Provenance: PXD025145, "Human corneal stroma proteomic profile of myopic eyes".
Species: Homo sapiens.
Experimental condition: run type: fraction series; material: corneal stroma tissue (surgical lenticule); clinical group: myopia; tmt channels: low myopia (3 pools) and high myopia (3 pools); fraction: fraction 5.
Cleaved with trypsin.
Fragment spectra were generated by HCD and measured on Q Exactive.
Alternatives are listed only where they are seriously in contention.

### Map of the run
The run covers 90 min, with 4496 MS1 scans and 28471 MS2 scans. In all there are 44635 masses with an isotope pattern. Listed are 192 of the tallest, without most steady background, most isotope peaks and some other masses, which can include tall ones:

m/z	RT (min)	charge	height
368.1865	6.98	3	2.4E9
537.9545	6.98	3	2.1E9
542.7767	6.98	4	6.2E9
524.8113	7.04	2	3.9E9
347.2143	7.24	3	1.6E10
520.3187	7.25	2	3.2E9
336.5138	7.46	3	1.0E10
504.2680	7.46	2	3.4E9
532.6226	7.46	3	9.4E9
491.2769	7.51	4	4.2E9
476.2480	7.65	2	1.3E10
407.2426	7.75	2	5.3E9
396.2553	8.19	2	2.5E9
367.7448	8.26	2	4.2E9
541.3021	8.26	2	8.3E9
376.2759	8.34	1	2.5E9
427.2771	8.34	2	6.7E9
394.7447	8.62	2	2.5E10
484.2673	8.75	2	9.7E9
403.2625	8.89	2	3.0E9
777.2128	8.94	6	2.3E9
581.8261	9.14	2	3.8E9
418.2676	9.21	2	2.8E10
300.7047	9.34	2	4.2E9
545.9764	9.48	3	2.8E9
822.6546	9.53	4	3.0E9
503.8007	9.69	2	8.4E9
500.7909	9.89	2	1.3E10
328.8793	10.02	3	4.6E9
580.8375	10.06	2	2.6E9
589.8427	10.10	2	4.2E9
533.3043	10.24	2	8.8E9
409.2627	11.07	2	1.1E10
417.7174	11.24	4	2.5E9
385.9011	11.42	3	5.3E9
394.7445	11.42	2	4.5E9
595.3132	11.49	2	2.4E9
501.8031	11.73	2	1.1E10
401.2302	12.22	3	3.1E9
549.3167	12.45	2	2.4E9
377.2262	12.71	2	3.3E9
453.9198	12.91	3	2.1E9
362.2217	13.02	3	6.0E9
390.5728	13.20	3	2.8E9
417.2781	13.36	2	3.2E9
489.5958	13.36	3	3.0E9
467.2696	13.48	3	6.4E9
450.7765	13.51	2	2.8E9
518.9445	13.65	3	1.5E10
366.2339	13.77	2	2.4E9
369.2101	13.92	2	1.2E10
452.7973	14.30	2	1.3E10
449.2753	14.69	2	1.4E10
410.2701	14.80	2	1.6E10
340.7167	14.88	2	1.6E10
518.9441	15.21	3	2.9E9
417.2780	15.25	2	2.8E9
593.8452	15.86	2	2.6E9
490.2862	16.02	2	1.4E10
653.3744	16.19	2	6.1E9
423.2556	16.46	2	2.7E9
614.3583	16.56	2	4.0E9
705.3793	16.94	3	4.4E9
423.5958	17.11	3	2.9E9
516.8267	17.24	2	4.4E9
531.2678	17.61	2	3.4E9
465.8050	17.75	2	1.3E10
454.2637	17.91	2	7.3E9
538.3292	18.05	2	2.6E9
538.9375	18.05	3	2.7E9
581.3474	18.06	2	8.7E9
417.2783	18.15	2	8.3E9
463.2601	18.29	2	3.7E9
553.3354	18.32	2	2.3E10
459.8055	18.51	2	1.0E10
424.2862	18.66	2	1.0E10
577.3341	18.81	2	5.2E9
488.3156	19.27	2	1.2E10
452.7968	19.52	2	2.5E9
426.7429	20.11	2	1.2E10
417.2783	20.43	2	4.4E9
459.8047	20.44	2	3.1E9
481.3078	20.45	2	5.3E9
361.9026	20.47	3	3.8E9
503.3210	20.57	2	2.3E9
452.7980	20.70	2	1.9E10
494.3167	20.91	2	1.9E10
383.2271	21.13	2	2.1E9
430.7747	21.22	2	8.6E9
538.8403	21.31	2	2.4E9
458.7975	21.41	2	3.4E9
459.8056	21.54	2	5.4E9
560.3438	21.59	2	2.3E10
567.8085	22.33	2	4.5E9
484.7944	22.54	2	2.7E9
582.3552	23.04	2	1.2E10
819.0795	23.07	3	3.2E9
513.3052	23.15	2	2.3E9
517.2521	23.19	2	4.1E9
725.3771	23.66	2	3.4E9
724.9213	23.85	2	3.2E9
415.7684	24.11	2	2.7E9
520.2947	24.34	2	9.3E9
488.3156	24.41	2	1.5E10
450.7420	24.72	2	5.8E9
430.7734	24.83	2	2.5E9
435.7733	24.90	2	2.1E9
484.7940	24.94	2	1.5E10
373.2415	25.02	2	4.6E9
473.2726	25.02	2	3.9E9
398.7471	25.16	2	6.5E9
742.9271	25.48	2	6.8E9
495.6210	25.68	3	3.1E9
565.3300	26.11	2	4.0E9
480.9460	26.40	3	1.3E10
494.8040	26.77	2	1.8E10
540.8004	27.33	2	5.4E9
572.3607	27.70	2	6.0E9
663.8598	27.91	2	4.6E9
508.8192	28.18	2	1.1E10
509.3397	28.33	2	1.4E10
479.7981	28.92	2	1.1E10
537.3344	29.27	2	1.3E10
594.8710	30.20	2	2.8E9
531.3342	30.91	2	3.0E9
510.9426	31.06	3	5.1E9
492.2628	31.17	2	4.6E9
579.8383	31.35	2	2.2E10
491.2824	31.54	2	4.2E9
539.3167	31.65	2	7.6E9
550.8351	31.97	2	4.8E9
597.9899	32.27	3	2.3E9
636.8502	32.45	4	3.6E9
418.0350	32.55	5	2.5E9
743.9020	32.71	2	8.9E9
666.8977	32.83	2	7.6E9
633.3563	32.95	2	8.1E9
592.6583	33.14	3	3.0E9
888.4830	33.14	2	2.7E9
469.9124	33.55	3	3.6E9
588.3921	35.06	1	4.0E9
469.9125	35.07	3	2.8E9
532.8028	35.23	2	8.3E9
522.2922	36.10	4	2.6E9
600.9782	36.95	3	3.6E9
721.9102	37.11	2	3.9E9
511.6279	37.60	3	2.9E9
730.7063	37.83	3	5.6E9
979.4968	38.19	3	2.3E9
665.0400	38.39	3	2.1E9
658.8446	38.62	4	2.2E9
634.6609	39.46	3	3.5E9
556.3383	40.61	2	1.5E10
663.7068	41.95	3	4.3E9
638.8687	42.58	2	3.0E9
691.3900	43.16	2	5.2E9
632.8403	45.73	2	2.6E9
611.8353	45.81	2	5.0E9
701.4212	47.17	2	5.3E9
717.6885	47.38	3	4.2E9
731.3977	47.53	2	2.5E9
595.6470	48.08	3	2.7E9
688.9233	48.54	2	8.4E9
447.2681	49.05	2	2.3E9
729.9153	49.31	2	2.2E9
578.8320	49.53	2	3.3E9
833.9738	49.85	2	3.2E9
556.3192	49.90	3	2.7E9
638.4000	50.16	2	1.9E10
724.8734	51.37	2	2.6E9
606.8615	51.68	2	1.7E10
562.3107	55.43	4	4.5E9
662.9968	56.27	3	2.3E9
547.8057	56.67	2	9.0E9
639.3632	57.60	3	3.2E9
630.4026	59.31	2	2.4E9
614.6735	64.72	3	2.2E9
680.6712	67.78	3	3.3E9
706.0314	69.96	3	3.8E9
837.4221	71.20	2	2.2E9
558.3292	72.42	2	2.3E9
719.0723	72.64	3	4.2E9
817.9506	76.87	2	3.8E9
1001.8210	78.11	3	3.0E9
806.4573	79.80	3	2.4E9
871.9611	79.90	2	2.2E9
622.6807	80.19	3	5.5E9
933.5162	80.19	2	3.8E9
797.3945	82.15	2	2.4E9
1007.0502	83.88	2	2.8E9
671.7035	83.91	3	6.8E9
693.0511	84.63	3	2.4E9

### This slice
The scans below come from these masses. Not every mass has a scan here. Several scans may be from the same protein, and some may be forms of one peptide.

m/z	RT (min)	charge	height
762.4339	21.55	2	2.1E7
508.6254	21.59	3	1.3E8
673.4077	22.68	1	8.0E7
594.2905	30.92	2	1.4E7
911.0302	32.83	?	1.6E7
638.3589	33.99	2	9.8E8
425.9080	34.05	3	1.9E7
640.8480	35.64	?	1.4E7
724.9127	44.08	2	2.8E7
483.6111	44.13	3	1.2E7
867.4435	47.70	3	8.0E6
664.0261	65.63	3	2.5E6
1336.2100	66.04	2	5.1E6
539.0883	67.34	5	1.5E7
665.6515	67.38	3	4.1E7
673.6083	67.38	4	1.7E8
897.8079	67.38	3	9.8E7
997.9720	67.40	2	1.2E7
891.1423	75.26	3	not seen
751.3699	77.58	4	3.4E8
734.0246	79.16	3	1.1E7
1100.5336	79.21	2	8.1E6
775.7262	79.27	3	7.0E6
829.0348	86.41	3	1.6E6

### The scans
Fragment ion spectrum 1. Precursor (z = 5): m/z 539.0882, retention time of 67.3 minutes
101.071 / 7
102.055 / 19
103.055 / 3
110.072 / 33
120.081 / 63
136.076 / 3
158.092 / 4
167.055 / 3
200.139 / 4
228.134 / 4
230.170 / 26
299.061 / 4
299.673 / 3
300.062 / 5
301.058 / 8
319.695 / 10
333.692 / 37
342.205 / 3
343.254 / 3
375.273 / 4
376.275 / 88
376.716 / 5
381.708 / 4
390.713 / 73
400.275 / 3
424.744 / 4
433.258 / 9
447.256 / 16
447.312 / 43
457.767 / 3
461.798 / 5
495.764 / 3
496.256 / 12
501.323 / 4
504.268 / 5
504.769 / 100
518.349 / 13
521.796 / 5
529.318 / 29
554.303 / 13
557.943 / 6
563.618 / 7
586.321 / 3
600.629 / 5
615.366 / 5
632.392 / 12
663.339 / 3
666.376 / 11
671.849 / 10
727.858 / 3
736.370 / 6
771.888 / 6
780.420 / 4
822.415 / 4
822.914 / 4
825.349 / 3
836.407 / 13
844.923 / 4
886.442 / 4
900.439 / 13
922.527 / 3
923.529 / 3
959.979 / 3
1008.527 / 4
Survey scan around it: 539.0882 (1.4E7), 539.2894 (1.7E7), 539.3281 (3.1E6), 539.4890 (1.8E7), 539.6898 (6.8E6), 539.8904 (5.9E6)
Proposed sequence: [TMT6plex]-LGEHNIDVLEGNEQFINAAK[TMT6plex] plus a sodium ion in place of a proton (+21.982 Da), site not determined
Est. probability: 90%
Source protein: Trypsin (P00761, Sus scrofa), a common contaminant
Marked peaks: 376.275 (y1) | 447.312 (y2) | 518.349 (y3) | 632.392 (y4) | 586.321 (y8(2+)) | 671.849 (y10(2+)) | 736.370 (y11(2+)) | 343.254 (b1) | 400.275 (b2) | 529.318 (b3) | 666.376 (b4) | 333.692 (b4(2+)) | 780.420 (b5) | 390.713 (b5(2+)) | 447.256 (b6(2+)) | 1008.527 (b7) | 504.769 (b7(2+)) | 554.303 (b8(2+)) | 836.407 (b13(2+)) | 900.439 (b14(2+)) | 615.366 (y4-17) | 663.339 (y10-17(2+)) | 727.858 (y11-17(2+)) | 381.708 (b5-18(2+)) | 495.764 (b7-18(2+)) | 496.256 (b7-17(2+)) | 501.323 (a3) | 200.139 (internal NI-28) | 228.134 (internal NI) | 101.071 (immonium Q) | 102.055 (immonium E) | 110.072 (immonium H) | 120.081 (immonium F) | 230.170 (cleaved tag)

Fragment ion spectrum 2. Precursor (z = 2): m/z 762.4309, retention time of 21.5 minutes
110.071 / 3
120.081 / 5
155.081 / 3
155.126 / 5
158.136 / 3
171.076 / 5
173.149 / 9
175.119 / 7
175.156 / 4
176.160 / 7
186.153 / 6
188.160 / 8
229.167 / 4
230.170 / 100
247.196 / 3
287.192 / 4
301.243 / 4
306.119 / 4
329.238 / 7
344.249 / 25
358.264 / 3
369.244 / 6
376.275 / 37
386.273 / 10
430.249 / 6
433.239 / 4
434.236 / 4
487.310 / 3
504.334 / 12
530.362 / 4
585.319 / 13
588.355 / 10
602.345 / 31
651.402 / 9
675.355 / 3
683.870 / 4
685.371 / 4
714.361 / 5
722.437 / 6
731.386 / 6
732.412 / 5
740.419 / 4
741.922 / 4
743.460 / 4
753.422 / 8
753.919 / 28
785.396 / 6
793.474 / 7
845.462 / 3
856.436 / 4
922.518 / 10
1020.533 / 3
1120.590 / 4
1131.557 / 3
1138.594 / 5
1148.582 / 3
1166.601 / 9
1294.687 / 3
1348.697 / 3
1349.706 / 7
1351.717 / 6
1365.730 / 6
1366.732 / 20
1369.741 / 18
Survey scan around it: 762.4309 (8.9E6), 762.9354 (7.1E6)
Proposed sequence: [TMT6plex]-RTDEAAFQK[TMT6plex]
Est. probability: 99%
Source protein: Protein S100-A4 (S100A4, P26447)
Marked peaks: 376.275 (y1) | 504.334 (y2) | 651.402 (y3) | 722.437 (y4) | 793.474 (y5) | 922.518 (y6) | 1138.594 (y8) | 386.273 (b1) | 602.345 (b3) | 731.386 (b4) | 1020.533 (b7) | 1148.582 (b8) | 358.264 (y1-18) | 1120.590 (y8-18) | 585.319 (b3-17) | 714.361 (b4-17) | 785.396 (b5-17) | 856.436 (b6-17) | 1131.557 (b8-17) | 753.422 (precursor-18(2+)) | 753.919 (precursor-17(2+)) | 120.081 (immonium F) | 230.170 (cleaved tag)

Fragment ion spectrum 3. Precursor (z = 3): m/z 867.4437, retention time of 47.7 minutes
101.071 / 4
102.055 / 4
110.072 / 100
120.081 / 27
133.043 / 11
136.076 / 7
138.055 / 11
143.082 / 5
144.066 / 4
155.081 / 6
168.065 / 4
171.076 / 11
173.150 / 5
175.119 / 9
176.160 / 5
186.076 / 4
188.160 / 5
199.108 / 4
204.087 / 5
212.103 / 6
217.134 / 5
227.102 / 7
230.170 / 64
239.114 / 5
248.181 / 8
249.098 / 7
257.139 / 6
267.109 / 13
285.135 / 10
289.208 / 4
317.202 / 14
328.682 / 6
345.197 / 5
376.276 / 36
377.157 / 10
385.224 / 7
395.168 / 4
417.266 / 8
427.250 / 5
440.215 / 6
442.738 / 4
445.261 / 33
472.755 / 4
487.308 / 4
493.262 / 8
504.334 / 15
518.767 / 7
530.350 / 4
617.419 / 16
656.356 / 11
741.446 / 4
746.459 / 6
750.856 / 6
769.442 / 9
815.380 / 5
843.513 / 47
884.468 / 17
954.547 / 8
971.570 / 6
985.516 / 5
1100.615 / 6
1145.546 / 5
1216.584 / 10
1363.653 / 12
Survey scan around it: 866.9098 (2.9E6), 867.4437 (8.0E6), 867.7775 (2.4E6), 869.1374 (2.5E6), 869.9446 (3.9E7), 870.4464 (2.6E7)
Proposed sequence: [TMT6plex]-SQPNLDTC[Carbamidomethyl]AFHEQPELQK[TMT6plex]
Est. probability: 99%
Source protein: Cystatin-S (CST4, P01036) (or a close relative)
Marked peaks: 376.276 (y1) | 504.334 (y2) | 617.419 (y3) | 746.459 (y4) | 843.513 (y5) | 971.570 (y6) | 1100.615 (y7) | 317.202 (b1) | 445.261 (b2) | 656.356 (b4) | 769.442 (b5) | 884.468 (b6) | 985.516 (b7) | 1145.546 (b8) | 1216.584 (b9) | 1363.653 (b10) | 750.856 (b11(2+)) | 815.380 (b12(2+)) | 487.308 (y2-17) | 954.547 (y6-17) | 427.250 (b2-18) | 289.208 (a1) | 417.266 (a2) | 741.446 (a5) | 199.108 (internal PE-28) | 212.103 (internal PN) | 227.102 (internal PE) | 239.114 (internal HE-28) | 249.098 (internal HE-18) | 257.139 (internal FH-28) | 267.109 (internal HE) | 285.135 (internal FH) | 377.157 (internal HEQ-18) | 395.168 (internal HEQ) | 440.215 (internal PNLD) | 101.071 (immonium Q) | 102.055 (immonium E) | 110.072 (immonium H) | 120.081 (immonium F) | 133.043 (immonium C(cam)) | 230.170 (cleaved tag)

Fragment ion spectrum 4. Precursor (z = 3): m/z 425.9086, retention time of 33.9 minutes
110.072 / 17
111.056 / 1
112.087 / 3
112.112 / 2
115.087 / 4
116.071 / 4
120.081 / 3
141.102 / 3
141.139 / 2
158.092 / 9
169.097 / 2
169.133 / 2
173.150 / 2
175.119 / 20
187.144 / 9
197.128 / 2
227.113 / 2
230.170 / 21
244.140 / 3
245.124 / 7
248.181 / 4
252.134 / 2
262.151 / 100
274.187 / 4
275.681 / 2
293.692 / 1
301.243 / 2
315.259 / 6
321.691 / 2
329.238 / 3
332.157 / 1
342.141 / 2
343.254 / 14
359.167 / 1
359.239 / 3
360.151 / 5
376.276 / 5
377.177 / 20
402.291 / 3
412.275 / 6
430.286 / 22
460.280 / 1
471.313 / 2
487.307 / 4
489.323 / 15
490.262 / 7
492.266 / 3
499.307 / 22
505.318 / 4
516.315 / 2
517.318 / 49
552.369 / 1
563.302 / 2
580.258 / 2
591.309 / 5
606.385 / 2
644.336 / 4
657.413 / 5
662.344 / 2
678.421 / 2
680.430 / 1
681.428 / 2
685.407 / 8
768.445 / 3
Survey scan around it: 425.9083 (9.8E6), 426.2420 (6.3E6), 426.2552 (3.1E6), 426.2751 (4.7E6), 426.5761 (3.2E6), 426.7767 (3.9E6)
Proposed sequence: [TMT6plex]-LSSPATLN[Deamidated]SR
Est. probability: 99%
Source protein: Trypsin (P00761, Sus scrofa), a common contaminant
Marked peaks: 175.119 (y1) | 262.151 (y2) | 377.177 (y3) | 490.262 (y4) | 591.309 (y5) | 662.344 (y6) | 343.254 (b1) | 430.286 (b2) | 517.318 (b3) | 685.407 (b5) | 158.092 (y1-17) | 244.140 (y2-18) | 245.124 (y2-17) | 359.167 (y3-18) | 360.151 (y3-17) | 644.336 (y6-18) | 412.275 (b2-18) | 499.307 (b3-18) | 768.445 (b6-18) | 315.259 (a1) | 402.291 (a2) | 489.323 (a3) | 657.413 (a5) | 141.102 (internal PA-28) | 169.097 (internal PA) | 112.087 (immonium R-17) | 230.170 (cleaved tag)

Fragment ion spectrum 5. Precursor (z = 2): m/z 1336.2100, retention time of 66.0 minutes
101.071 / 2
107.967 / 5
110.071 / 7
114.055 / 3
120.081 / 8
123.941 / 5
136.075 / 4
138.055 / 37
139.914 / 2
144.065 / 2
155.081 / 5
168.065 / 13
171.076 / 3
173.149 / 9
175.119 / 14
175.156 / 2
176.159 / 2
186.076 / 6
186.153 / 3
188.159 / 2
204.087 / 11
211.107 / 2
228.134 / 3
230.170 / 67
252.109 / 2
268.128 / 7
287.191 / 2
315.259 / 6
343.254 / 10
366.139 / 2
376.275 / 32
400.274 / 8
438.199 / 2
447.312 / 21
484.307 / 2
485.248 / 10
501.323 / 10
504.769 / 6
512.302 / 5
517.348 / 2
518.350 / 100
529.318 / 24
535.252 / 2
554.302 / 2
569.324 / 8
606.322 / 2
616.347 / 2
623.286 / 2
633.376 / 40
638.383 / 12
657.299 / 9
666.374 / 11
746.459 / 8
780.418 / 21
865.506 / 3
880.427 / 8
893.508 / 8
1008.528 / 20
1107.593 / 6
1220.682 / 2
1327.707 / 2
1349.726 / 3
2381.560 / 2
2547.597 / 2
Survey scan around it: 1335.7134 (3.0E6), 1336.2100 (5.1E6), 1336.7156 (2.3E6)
Proposed sequence: [TMT6plex]-LGEHNIDVLEGNEQFIN[Deamidated]AAK[TMT6plex] isolated at M+1
Est. probability: 90%
Source protein: Trypsin (P00761, Sus scrofa), a common contaminant
Marked peaks: 376.275 (y1) | 447.312 (y2) | 518.350 (y3) | 633.376 (y4) | 746.459 (y5) | 343.254 (b1) | 400.274 (b2) | 529.318 (b3) | 666.374 (b4) | 780.418 (b5) | 893.508 (b6) | 1008.528 (b7) | 1107.593 (b8) | 1220.682 (b9) | 1349.726 (b10) | 616.347 (y4-17) | 315.259 (a1) | 501.323 (a3) | 638.383 (a4) | 865.506 (a6) | 228.134 (internal NI) | 252.109 (internal HN) | 101.071 (immonium Q) | 110.071 (immonium H) | 120.081 (immonium F) | 230.170 (cleaved tag)

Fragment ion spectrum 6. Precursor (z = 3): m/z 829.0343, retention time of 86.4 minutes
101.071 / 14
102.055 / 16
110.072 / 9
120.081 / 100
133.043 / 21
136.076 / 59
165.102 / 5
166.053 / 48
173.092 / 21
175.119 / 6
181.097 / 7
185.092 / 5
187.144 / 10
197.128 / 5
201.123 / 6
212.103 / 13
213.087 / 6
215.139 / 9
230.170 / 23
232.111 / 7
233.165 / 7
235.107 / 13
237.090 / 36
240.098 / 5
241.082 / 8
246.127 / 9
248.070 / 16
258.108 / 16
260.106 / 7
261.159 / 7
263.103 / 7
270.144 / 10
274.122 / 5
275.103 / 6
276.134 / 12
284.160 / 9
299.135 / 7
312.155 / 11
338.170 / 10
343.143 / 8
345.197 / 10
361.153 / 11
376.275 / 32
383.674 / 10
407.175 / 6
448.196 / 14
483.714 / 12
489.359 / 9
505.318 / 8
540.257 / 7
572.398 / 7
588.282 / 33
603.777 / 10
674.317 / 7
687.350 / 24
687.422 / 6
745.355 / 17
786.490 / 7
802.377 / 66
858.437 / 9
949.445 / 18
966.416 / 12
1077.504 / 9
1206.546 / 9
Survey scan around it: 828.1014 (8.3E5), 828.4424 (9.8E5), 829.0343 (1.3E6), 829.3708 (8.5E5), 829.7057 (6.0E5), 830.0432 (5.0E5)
Proposed sequence: [TMT6plex]-DNEVDFQEYC[Carbamidomethyl]VFLSC[Carbamidomethyl]IAM[Oxidation]
Est. probability: 99%
Source protein: Protein S100-A4 (S100A4, P26447)
Marked peaks: 166.053 (y1) | 237.090 (y2) | 345.197 (b1) | 588.282 (b3) | 687.350 (b4) | 802.377 (b5) | 949.445 (b6) | 1077.504 (b7) | 1206.546 (b8) | 173.092 (y2-64) | 201.123 (internal LS) | 232.111 (internal C[Carbamidomethyl]V-28) | 233.165 (internal FL-28) | 235.107 (internal DF-28) | 240.098 (internal QE-18) | 246.127 (internal C[Carbamidomethyl]I-28) | 248.070 (internal SC[Carbamidomethyl]) | 258.108 (internal QE) | 260.106 (internal C[Carbamidomethyl]V) | 261.159 (internal FL) | 263.103 (internal DF) | 274.122 (internal C[Carbamidomethyl]I) | 276.134 (internal FQ) | 343.143 (internal LSC[Carbamidomethyl]-18) | 361.153 (internal LSC[Carbamidomethyl]) | 407.175 (internal C[Carbamidomethyl]VF) | 101.071 (immonium Q) | 102.055 (immonium E) | 120.081 (immonium F) | 133.043 (immonium C(cam)) | 136.076 (immonium Y) | 230.170 (cleaved tag)

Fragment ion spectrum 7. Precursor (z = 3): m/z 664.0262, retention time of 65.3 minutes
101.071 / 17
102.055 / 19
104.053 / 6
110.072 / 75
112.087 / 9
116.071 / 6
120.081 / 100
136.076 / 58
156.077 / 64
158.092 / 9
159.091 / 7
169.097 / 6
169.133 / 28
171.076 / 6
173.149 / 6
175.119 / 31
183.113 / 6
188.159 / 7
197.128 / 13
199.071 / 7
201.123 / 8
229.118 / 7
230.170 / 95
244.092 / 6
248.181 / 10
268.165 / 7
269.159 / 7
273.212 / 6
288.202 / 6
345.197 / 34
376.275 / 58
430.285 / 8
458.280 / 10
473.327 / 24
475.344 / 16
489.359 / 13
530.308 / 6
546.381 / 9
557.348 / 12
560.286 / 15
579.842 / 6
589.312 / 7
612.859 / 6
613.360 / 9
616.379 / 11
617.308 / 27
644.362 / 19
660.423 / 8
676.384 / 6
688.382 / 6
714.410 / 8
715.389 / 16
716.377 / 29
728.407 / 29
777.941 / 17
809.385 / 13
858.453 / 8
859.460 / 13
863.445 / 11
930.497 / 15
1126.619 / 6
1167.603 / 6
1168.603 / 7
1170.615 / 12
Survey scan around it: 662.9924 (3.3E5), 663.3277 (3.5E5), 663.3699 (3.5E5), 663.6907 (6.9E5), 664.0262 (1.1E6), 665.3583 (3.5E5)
Proposed sequence: [TMT6plex]-N[Deamidated]GSGAVFPVAGADVQTLR isolated at M+1
Est. probability: 65%
Source protein: Sulfhydryl oxidase 1 (QSOX1, O00391), if the peptide is right
Marked peaks: 175.119 (y1) | 288.202 (y2) | 616.379 (y5) | 859.460 (y8) | 930.497 (y9) | 1126.619 (y11) | 345.197 (b1) | 617.308 (b5) | 716.377 (b6) | 863.445 (b7) | 158.092 (y1-17) | 589.312 (a5) | 688.382 (a6) | 244.092 (internal GAD) | 268.165 (internal PVA) | 101.071 (immonium Q) | 112.087 (immonium R-17) | 120.081 (immonium F) | 230.170 (cleaved tag)

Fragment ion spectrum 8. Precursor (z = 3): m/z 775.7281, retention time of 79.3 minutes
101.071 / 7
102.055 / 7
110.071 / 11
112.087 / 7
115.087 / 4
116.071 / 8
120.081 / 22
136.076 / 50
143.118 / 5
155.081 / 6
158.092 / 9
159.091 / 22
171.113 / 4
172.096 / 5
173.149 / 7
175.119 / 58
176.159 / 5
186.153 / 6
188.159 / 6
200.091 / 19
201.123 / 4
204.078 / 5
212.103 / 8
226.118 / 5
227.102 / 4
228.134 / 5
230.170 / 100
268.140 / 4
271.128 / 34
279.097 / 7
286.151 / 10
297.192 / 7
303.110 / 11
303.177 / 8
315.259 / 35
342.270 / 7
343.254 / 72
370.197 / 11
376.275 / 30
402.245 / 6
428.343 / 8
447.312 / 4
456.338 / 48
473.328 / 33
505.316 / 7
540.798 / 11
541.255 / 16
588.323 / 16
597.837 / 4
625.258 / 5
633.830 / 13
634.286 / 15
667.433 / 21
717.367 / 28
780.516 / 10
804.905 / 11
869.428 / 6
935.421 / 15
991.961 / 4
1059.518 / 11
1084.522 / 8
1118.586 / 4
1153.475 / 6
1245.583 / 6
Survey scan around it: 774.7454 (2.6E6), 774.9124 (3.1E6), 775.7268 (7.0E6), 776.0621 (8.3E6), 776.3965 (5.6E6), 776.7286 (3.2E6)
Proposed sequence: [TMT6plex]-IIPGGIYDADLNDEWVQR plus a sodium ion in place of a proton (+21.982 Da), site not determined
Est. probability: 90%
Source protein: Cystatin-S (CST4, P01036)
Marked peaks: 175.119 (y1) | 303.177 (y2) | 402.245 (y3) | 588.323 (y4) | 717.367 (y5) | 1059.518 (y8) | 634.286 (y10(2+)) | 935.421 (y16(2+)) | 991.961 (y17(2+)) | 343.254 (b1) | 456.338 (b2) | 667.433 (b5) | 780.516 (b6) | 158.092 (y1-17) | 286.151 (y2-17) | 315.259 (a1) | 428.343 (a2) | 143.118 (internal GI-28) | 155.081 (internal PG) | 171.113 (internal GI) | 212.103 (internal PGG) | 228.134 (internal LN) | 279.097 (internal YD) | 101.071 (immonium Q) | 102.055 (immonium E) | 112.087 (immonium R-17) | 136.076 (immonium Y) | 159.091 (immonium W) | 230.170 (cleaved tag)

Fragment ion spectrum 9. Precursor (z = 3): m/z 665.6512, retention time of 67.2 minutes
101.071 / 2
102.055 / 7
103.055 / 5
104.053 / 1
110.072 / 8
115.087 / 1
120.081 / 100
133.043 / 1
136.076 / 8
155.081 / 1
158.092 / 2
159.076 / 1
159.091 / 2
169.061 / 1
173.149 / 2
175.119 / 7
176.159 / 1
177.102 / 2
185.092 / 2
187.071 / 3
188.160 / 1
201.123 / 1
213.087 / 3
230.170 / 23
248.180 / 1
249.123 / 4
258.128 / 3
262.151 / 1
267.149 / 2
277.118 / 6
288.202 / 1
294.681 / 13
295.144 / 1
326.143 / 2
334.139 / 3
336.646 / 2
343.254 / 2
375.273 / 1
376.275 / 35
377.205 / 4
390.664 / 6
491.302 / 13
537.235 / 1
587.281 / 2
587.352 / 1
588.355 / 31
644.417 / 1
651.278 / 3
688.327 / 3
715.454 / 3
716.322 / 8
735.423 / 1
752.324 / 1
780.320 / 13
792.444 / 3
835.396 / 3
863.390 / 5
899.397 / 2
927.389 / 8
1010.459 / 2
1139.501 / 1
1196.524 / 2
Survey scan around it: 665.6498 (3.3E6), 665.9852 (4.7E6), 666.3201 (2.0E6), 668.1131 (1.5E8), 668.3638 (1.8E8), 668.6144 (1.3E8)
Proposed sequence: [TMT6plex]-M[Oxidation]C[Carbamidomethyl]NEFFEGFPDK[TMT6plex]
Est. probability: 99%
Source protein: Protein S100-A4 (S100A4, P26447)
Marked peaks: 376.275 (y1) | 491.302 (y2) | 588.355 (y3) | 294.681 (y3(2+)) | 735.423 (y4) | 792.444 (y5) | 377.205 (b1) | 537.235 (b2) | 651.278 (b3) | 780.320 (b4) | 927.389 (b5) | 587.281 (b3-64) | 716.322 (b4-64) | 863.390 (b5-64) | 1010.459 (b6-64) | 1139.501 (b7-64) | 1196.524 (b8-64) | 752.324 (a4) | 899.397 (a5) | 159.076 (internal EG-28) | 169.061 (internal EG-18) | 185.092 (internal PD-28) | 187.071 (internal EG) | 213.087 (internal PD) | 249.123 (internal EF-28) | 267.149 (internal FF-28) | 277.118 (internal EF) | 295.144 (internal FF) | 334.139 (internal FEG) | 102.055 (immonium E) | 104.053 (immonium M) | 120.081 (immonium F) | 133.043 (immonium C(cam)) | 230.170 (cleaved tag)

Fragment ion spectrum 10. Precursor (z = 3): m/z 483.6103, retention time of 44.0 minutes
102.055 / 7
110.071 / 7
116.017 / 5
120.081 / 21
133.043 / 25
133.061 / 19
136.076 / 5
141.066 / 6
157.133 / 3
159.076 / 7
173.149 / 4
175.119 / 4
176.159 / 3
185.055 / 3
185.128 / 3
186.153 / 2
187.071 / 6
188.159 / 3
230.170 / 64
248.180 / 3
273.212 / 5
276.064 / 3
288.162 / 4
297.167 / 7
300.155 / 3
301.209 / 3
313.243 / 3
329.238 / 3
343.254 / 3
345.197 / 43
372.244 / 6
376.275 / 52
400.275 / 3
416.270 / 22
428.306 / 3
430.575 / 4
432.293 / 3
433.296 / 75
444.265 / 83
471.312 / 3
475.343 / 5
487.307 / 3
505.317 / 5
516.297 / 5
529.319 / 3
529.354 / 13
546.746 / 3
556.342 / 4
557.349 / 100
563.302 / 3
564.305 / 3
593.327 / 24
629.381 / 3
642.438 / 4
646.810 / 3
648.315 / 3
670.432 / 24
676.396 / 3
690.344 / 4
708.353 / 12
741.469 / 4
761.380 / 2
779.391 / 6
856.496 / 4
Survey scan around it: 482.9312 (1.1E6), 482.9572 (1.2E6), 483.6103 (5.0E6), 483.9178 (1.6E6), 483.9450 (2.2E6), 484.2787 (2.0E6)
Proposed sequence: [TMT6plex]-DVIIADC[Carbamidomethyl]GK[TMT6plex]
Est. probability: 99%
Source protein: Peptidyl-prolyl cis-trans isomerase B (PPIB, P23284)
Marked peaks: 376.275 (y1) | 433.296 (y2) | 593.327 (y3) | 297.167 (y3(2+)) | 708.353 (y4) | 779.391 (y5) | 345.197 (b1) | 444.265 (b2) | 557.349 (b3) | 670.432 (b4) | 741.469 (b5) | 856.496 (b6) | 690.344 (y4-18) | 761.380 (y5-18) | 416.270 (a2) | 529.354 (a3) | 642.438 (a4) | 157.133 (internal IA-28) | 159.076 (internal AD-28) | 185.128 (internal IA) | 187.071 (internal AD) | 276.064 (internal DC[Carbamidomethyl]) | 300.155 (internal IAD) | 133.043 (immonium C(cam)) | 230.170 (cleaved tag)

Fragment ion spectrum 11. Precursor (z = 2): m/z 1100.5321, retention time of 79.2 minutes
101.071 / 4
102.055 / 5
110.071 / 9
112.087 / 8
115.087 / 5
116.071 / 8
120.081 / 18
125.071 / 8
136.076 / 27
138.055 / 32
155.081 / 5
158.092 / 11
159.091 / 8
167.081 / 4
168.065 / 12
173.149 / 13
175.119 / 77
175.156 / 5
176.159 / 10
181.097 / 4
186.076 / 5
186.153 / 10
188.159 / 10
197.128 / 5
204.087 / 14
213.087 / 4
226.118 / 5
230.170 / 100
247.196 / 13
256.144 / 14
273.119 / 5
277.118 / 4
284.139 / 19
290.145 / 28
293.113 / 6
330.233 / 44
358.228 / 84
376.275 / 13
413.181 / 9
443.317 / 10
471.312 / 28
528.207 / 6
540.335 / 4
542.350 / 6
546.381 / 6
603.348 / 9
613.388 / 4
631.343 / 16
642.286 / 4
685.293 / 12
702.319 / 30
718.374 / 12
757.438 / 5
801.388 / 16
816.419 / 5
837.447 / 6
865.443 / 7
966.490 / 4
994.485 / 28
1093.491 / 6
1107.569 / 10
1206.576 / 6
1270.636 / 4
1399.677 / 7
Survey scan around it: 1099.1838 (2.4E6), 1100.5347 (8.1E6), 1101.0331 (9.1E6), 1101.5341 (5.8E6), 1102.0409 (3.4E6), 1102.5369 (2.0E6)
Proposed sequence: [TMT6plex]-QLC[Carbamidomethyl]SFEIYEVPWEDR
Est. probability: 99%
Source protein: Cystatin-S (CST4, P01036)
Marked peaks: 175.119 (y1) | 290.145 (y2) | 702.319 (y5) | 801.388 (y6) | 1093.491 (y8) | 1206.576 (y9) | 358.228 (b1) | 471.312 (b2) | 631.343 (b3) | 718.374 (b4) | 865.443 (b5) | 994.485 (b6) | 1107.569 (b7) | 1270.636 (b8) | 1399.677 (b9) | 158.092 (y1-17) | 273.119 (y2-17) | 685.293 (y5-17) | 330.233 (a1) | 443.317 (a2) | 603.348 (a3) | 837.447 (a5) | 966.490 (a6) | 197.128 (internal VP) | 256.144 (internal PW-28) | 277.118 (internal FE) | 284.139 (internal PW) | 293.113 (internal YE) | 413.181 (internal PWE) | 528.207 (internal PWED) | 101.071 (immonium Q) | 102.055 (immonium E) | 112.087 (immonium R-17) | 120.081 (immonium F) | 136.076 (immonium Y) | 159.091 (immonium W) | 230.170 (cleaved tag)

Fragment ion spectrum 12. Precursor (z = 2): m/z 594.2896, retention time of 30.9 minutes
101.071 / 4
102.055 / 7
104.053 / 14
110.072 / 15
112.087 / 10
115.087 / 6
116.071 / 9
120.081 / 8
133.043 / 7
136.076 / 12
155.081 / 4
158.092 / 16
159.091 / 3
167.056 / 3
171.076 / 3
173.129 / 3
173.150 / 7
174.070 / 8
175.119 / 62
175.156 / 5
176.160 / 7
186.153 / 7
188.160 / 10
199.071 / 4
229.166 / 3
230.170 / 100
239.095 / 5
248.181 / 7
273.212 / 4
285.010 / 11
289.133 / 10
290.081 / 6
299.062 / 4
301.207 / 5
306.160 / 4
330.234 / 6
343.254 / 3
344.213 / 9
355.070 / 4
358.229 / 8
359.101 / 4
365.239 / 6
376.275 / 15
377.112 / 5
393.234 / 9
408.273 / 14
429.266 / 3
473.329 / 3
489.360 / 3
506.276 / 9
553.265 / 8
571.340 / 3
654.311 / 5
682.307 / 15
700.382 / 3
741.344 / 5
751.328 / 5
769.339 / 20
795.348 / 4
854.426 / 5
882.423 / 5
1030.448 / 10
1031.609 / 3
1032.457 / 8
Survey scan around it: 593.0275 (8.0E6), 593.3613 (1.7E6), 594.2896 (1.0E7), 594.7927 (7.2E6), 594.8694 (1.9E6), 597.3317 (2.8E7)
Proposed sequence: [TMT6plex]-YC[Carbamidomethyl]ESIMR
Est. probability: 99%
Source protein: Angiogenin (ANG, P03950)
Marked peaks: 175.119 (y1) | 306.160 (y2) | 506.276 (y4) | 795.348 (y6) | 393.234 (b1) | 553.265 (b2) | 682.307 (b3) | 769.339 (b4) | 882.423 (b5) | 158.092 (y1-17) | 289.133 (y2-17) | 751.328 (b4-18) | 365.239 (a1) | 654.311 (a3) | 741.344 (a4) | 854.426 (a5) | 359.101 (internal C[Carbamidomethyl]ES-18) | 377.112 (internal C[Carbamidomethyl]ES) | 102.055 (immonium E) | 104.053 (immonium M) | 112.087 (immonium R-17) | 133.043 (immonium C(cam)) | 136.076 (immonium Y) | 230.170 (cleaved tag)

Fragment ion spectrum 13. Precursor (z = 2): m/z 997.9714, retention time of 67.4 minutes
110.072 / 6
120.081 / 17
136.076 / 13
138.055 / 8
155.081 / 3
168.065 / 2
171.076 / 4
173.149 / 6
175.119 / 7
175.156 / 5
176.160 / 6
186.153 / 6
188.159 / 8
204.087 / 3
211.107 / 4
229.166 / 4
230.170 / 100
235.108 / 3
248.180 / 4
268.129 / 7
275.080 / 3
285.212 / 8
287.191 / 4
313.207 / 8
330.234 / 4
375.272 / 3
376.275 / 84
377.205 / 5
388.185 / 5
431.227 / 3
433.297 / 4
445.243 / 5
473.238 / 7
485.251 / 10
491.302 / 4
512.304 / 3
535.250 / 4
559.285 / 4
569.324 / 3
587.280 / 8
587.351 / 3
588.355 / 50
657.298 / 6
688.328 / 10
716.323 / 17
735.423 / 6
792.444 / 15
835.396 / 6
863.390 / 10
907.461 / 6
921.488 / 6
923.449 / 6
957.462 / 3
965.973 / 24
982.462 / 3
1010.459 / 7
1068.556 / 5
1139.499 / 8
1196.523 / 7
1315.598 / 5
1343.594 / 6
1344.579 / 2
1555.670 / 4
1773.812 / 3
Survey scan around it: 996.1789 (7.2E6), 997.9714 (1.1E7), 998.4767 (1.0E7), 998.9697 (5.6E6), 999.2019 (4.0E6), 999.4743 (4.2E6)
Same neutral mass as scan 9, at another charge and at about the same time. The peaks in common include that scan's b1, y1, y2, y3, y4 and y5.
Proposed sequence: [TMT6plex]-M[Oxidation]C[Carbamidomethyl]NEFFEGFPDK[TMT6plex]
Est. probability: 99%
Source protein: Protein S100-A4 (S100A4, P26447)
Marked peaks: 376.275 (y1) | 491.302 (y2) | 588.355 (y3) | 735.423 (y4) | 792.444 (y5) | 921.488 (y6) | 1068.556 (y7) | 377.205 (b1) | 473.238 (b2-64) | 587.280 (b3-64) | 716.323 (b4-64) | 863.390 (b5-64) | 1010.459 (b6-64) | 1139.499 (b7-64) | 1196.523 (b8-64) | 1343.594 (b9-64) | 1555.670 (b11-64) | 965.973 (precursor-64(2+)) | 120.081 (immonium F) | 230.170 (cleaved tag)

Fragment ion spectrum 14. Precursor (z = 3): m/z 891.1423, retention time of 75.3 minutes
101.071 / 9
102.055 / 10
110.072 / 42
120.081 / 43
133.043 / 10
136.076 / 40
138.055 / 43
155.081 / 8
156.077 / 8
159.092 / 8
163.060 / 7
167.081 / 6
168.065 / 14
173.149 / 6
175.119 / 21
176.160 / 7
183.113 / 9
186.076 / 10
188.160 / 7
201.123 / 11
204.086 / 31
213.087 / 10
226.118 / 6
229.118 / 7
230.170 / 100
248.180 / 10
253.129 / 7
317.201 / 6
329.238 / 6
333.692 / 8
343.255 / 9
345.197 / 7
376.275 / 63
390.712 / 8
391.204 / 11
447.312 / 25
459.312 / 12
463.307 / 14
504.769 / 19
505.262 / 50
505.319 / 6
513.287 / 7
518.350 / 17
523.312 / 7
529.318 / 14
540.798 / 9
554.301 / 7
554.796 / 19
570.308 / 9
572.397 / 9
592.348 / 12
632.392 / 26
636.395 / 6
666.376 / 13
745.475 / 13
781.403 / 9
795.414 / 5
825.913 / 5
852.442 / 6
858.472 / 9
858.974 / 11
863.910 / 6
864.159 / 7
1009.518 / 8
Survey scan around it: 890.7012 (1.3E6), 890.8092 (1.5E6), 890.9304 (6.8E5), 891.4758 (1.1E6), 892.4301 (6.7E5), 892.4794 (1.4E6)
Proposed sequence: [TMT6plex]-LGEHN[Deamidated]IDVLEGNEQFINAAK[TMT6plex] isolated at M+1
Est. probability: 90%
Source protein: Trypsin (P00761, Sus scrofa), a common contaminant
Marked peaks: 376.275 (y1) | 447.312 (y2) | 518.350 (y3) | 632.392 (y4) | 745.475 (y5) | 343.255 (b1) | 529.318 (b3) | 666.376 (b4) | 333.692 (b4(2+)) | 781.403 (b5) | 391.204 (b5(2+)) | 1009.518 (b7) | 505.262 (b7(2+)) | 554.796 (b8(2+)) | 825.913 (b13(2+)) | 101.071 (immonium Q) | 102.055 (immonium E) | 110.072 (immonium H) | 120.081 (immonium F) | 230.170 (cleaved tag)

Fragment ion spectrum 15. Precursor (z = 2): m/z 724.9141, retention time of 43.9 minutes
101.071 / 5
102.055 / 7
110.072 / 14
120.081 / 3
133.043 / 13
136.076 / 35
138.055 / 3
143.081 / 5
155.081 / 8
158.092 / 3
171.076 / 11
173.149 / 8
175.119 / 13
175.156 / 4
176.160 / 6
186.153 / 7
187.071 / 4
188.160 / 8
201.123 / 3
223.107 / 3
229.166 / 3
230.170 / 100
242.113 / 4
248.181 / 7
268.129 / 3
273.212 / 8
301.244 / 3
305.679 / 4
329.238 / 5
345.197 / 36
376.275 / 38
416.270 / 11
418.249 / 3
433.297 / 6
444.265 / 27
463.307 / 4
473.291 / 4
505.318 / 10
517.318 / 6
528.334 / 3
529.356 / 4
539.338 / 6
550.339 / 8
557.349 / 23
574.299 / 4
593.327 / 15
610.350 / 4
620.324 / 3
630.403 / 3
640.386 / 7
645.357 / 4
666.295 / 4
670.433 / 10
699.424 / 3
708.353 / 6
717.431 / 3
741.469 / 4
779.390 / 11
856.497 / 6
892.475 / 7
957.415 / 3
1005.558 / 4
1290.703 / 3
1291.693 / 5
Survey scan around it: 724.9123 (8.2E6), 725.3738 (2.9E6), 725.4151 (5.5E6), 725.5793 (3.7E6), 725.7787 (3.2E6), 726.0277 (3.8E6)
The same neutral mass as scan 10, at another charge and at about the same time. Shared peaks include scan 10's b4, b5, b6, y1, y2, y3, y4 and y5.
Proposed sequence: [TMT6plex]-DVIIADC[Carbamidomethyl]GK[TMT6plex]
Est. probability: 99%
Source protein: Peptidyl-prolyl cis-trans isomerase B (PPIB, P23284)
Marked peaks: 376.275 (y1) | 433.297 (y2) | 593.327 (y3) | 708.353 (y4) | 779.390 (y5) | 892.475 (y6) | 1005.558 (y7) | 345.197 (b1) | 444.265 (b2) | 557.349 (b3) | 670.433 (b4) | 741.469 (b5) | 856.497 (b6) | 539.338 (b3-18) | 416.270 (a2) | 529.356 (a3) | 133.043 (immonium C(cam)) | 230.170 (cleaved tag)

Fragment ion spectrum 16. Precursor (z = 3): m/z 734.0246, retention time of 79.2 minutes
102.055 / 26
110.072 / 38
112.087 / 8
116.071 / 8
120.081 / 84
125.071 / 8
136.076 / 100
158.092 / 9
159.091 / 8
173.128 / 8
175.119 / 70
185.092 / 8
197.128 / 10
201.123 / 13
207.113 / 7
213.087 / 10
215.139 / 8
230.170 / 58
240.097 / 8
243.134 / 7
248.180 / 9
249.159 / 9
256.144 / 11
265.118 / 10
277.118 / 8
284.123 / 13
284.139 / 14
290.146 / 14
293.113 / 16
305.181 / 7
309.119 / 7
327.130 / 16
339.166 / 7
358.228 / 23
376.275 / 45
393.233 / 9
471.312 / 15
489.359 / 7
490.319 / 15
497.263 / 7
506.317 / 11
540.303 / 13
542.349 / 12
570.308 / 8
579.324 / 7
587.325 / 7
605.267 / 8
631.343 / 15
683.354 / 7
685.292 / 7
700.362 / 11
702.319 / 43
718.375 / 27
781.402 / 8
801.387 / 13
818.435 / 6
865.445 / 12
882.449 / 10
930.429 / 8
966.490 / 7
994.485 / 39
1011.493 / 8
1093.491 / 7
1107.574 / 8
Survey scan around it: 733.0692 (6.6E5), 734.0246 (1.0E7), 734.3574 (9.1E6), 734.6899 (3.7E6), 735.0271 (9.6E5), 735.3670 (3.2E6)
The same neutral mass as scan 11, at another charge and at about the same time. Shared peaks include scan 11's b5, b6, b7, y1, y2, y5, y6 and y8.
Proposed sequence: [TMT6plex]-QLC[Carbamidomethyl]SFEIYEVPWEDR
Est. probability: 99%
Source protein: Cystatin-S (CST4, P01036)
Marked peaks: 175.119 (y1) | 290.146 (y2) | 605.267 (y4) | 702.319 (y5) | 801.387 (y6) | 930.429 (y7) | 1093.491 (y8) | 358.228 (b1) | 471.312 (b2) | 631.343 (b3) | 718.375 (b4) | 865.445 (b5) | 994.485 (b6) | 1107.574 (b7) | 158.092 (y1-17) | 685.292 (y5-17) | 700.362 (b4-18) | 966.490 (a6) | 197.128 (internal VP) | 215.139 (internal EI-28) | 243.134 (internal EI) | 256.144 (internal PW-28) | 265.118 (internal YE-28) | 277.118 (internal FE) | 284.139 (internal PW) | 293.113 (internal YE) | 102.055 (immonium E) | 112.087 (immonium R-17) | 120.081 (immonium F) | 136.076 (immonium Y) | 159.091 (immonium W) | 230.170 (cleaved tag)

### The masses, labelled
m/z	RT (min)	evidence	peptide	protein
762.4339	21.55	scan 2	[TMT6plex]-RTDEAAFQK[TMT6plex]	S100A4
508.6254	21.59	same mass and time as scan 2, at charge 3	[TMT6plex]-RTDEAAFQK[TMT6plex]	S100A4
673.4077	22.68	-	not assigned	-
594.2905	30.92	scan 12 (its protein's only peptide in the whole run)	[TMT6plex]-YC[Carbamidomethyl]ESIMR	ANG (rests on one peptide)
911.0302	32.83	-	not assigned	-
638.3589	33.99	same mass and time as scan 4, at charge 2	[TMT6plex]-LSSPATLN[Deamidated]SR	Trypsin (P00761) of Sus scrofa, a contaminant
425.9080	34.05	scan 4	[TMT6plex]-LSSPATLN[Deamidated]SR	Trypsin (P00761) of Sus scrofa, a contaminant
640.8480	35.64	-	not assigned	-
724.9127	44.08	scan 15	[TMT6plex]-DVIIADC[Carbamidomethyl]GK[TMT6plex]	PPIB
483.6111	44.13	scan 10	[TMT6plex]-DVIIADC[Carbamidomethyl]GK[TMT6plex]	PPIB
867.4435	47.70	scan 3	[TMT6plex]-SQPNLDTC[Carbamidomethyl]AFHEQPELQK[TMT6plex]	CST4 (or a close relative)
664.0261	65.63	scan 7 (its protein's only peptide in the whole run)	[TMT6plex]-N[Deamidated]GSGAVFPVAGADVQTLR isolated at M+1 (uncertain)	QSOX1, if the peptide is right (rests on one peptide)
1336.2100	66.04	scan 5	[TMT6plex]-LGEHNIDVLEGNEQFIN[Deamidated]AAK[TMT6plex] isolated at M+1	Trypsin (P00761) of Sus scrofa, a contaminant
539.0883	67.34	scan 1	[TMT6plex]-LGEHNIDVLEGNEQFINAAK[TMT6plex] with a sodium ion in place of a proton (+21.982 Da) (unlocalised)	Trypsin (P00761) of Sus scrofa, a contaminant
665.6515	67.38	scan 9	[TMT6plex]-M[Oxidation]C[Carbamidomethyl]NEFFEGFPDK[TMT6plex]	S100A4
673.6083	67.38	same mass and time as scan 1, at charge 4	[TMT6plex]-LGEHNIDVLEGNEQFINAAK[TMT6plex] with a sodium ion in place of a proton (+21.982 Da) (unlocalised)	Trypsin (P00761) of Sus scrofa, a contaminant
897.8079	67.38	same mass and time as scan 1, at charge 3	[TMT6plex]-LGEHNIDVLEGNEQFINAAK[TMT6plex] with a sodium ion in place of a proton (+21.982 Da); the site is not settled	Trypsin (P00761) of Sus scrofa, a contaminant
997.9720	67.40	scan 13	[TMT6plex]-M[Oxidation]C[Carbamidomethyl]NEFFEGFPDK[TMT6plex]	S100A4
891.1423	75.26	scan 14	[TMT6plex]-LGEHN[Deamidated]IDVLEGNEQFINAAK[TMT6plex] isolated at M+1	Trypsin (P00761) of Sus scrofa, a contaminant
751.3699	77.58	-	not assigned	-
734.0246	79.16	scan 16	[TMT6plex]-QLC[Carbamidomethyl]SFEIYEVPWEDR	CST4
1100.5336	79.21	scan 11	[TMT6plex]-QLC[Carbamidomethyl]SFEIYEVPWEDR	CST4
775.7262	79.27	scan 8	[TMT6plex]-IIPGGIYDADLNDEWVQR with a sodium ion in place of a proton (+21.982 Da) (unlocalised)	CST4
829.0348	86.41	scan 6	[TMT6plex]-DNEVDFQEYC[Carbamidomethyl]VFLSC[Carbamidomethyl]IAM[Oxidation]	S100A4

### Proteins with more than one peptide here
- Scans 1, 4, 5 and 14: 2 peptides of Trypsin (P00761, Sus scrofa), a common contaminant. These scans cover residues 58-77 and 98-107 of its 231 residues.
- Scans 2, 6, 9 and 13: 3 peptides of Protein S100-A4 (S100A4, P26447). These scans cover residues 49-57 and 67-96 of its 101 residues.
- Scans 3, 8, 11 and 16: 3 peptides of Cystatin-S (CST4, P01036). These scans cover residues 29-46, 97-114 and 116-130 of its 141 residues. 1 of the peptides could also come from a close relative.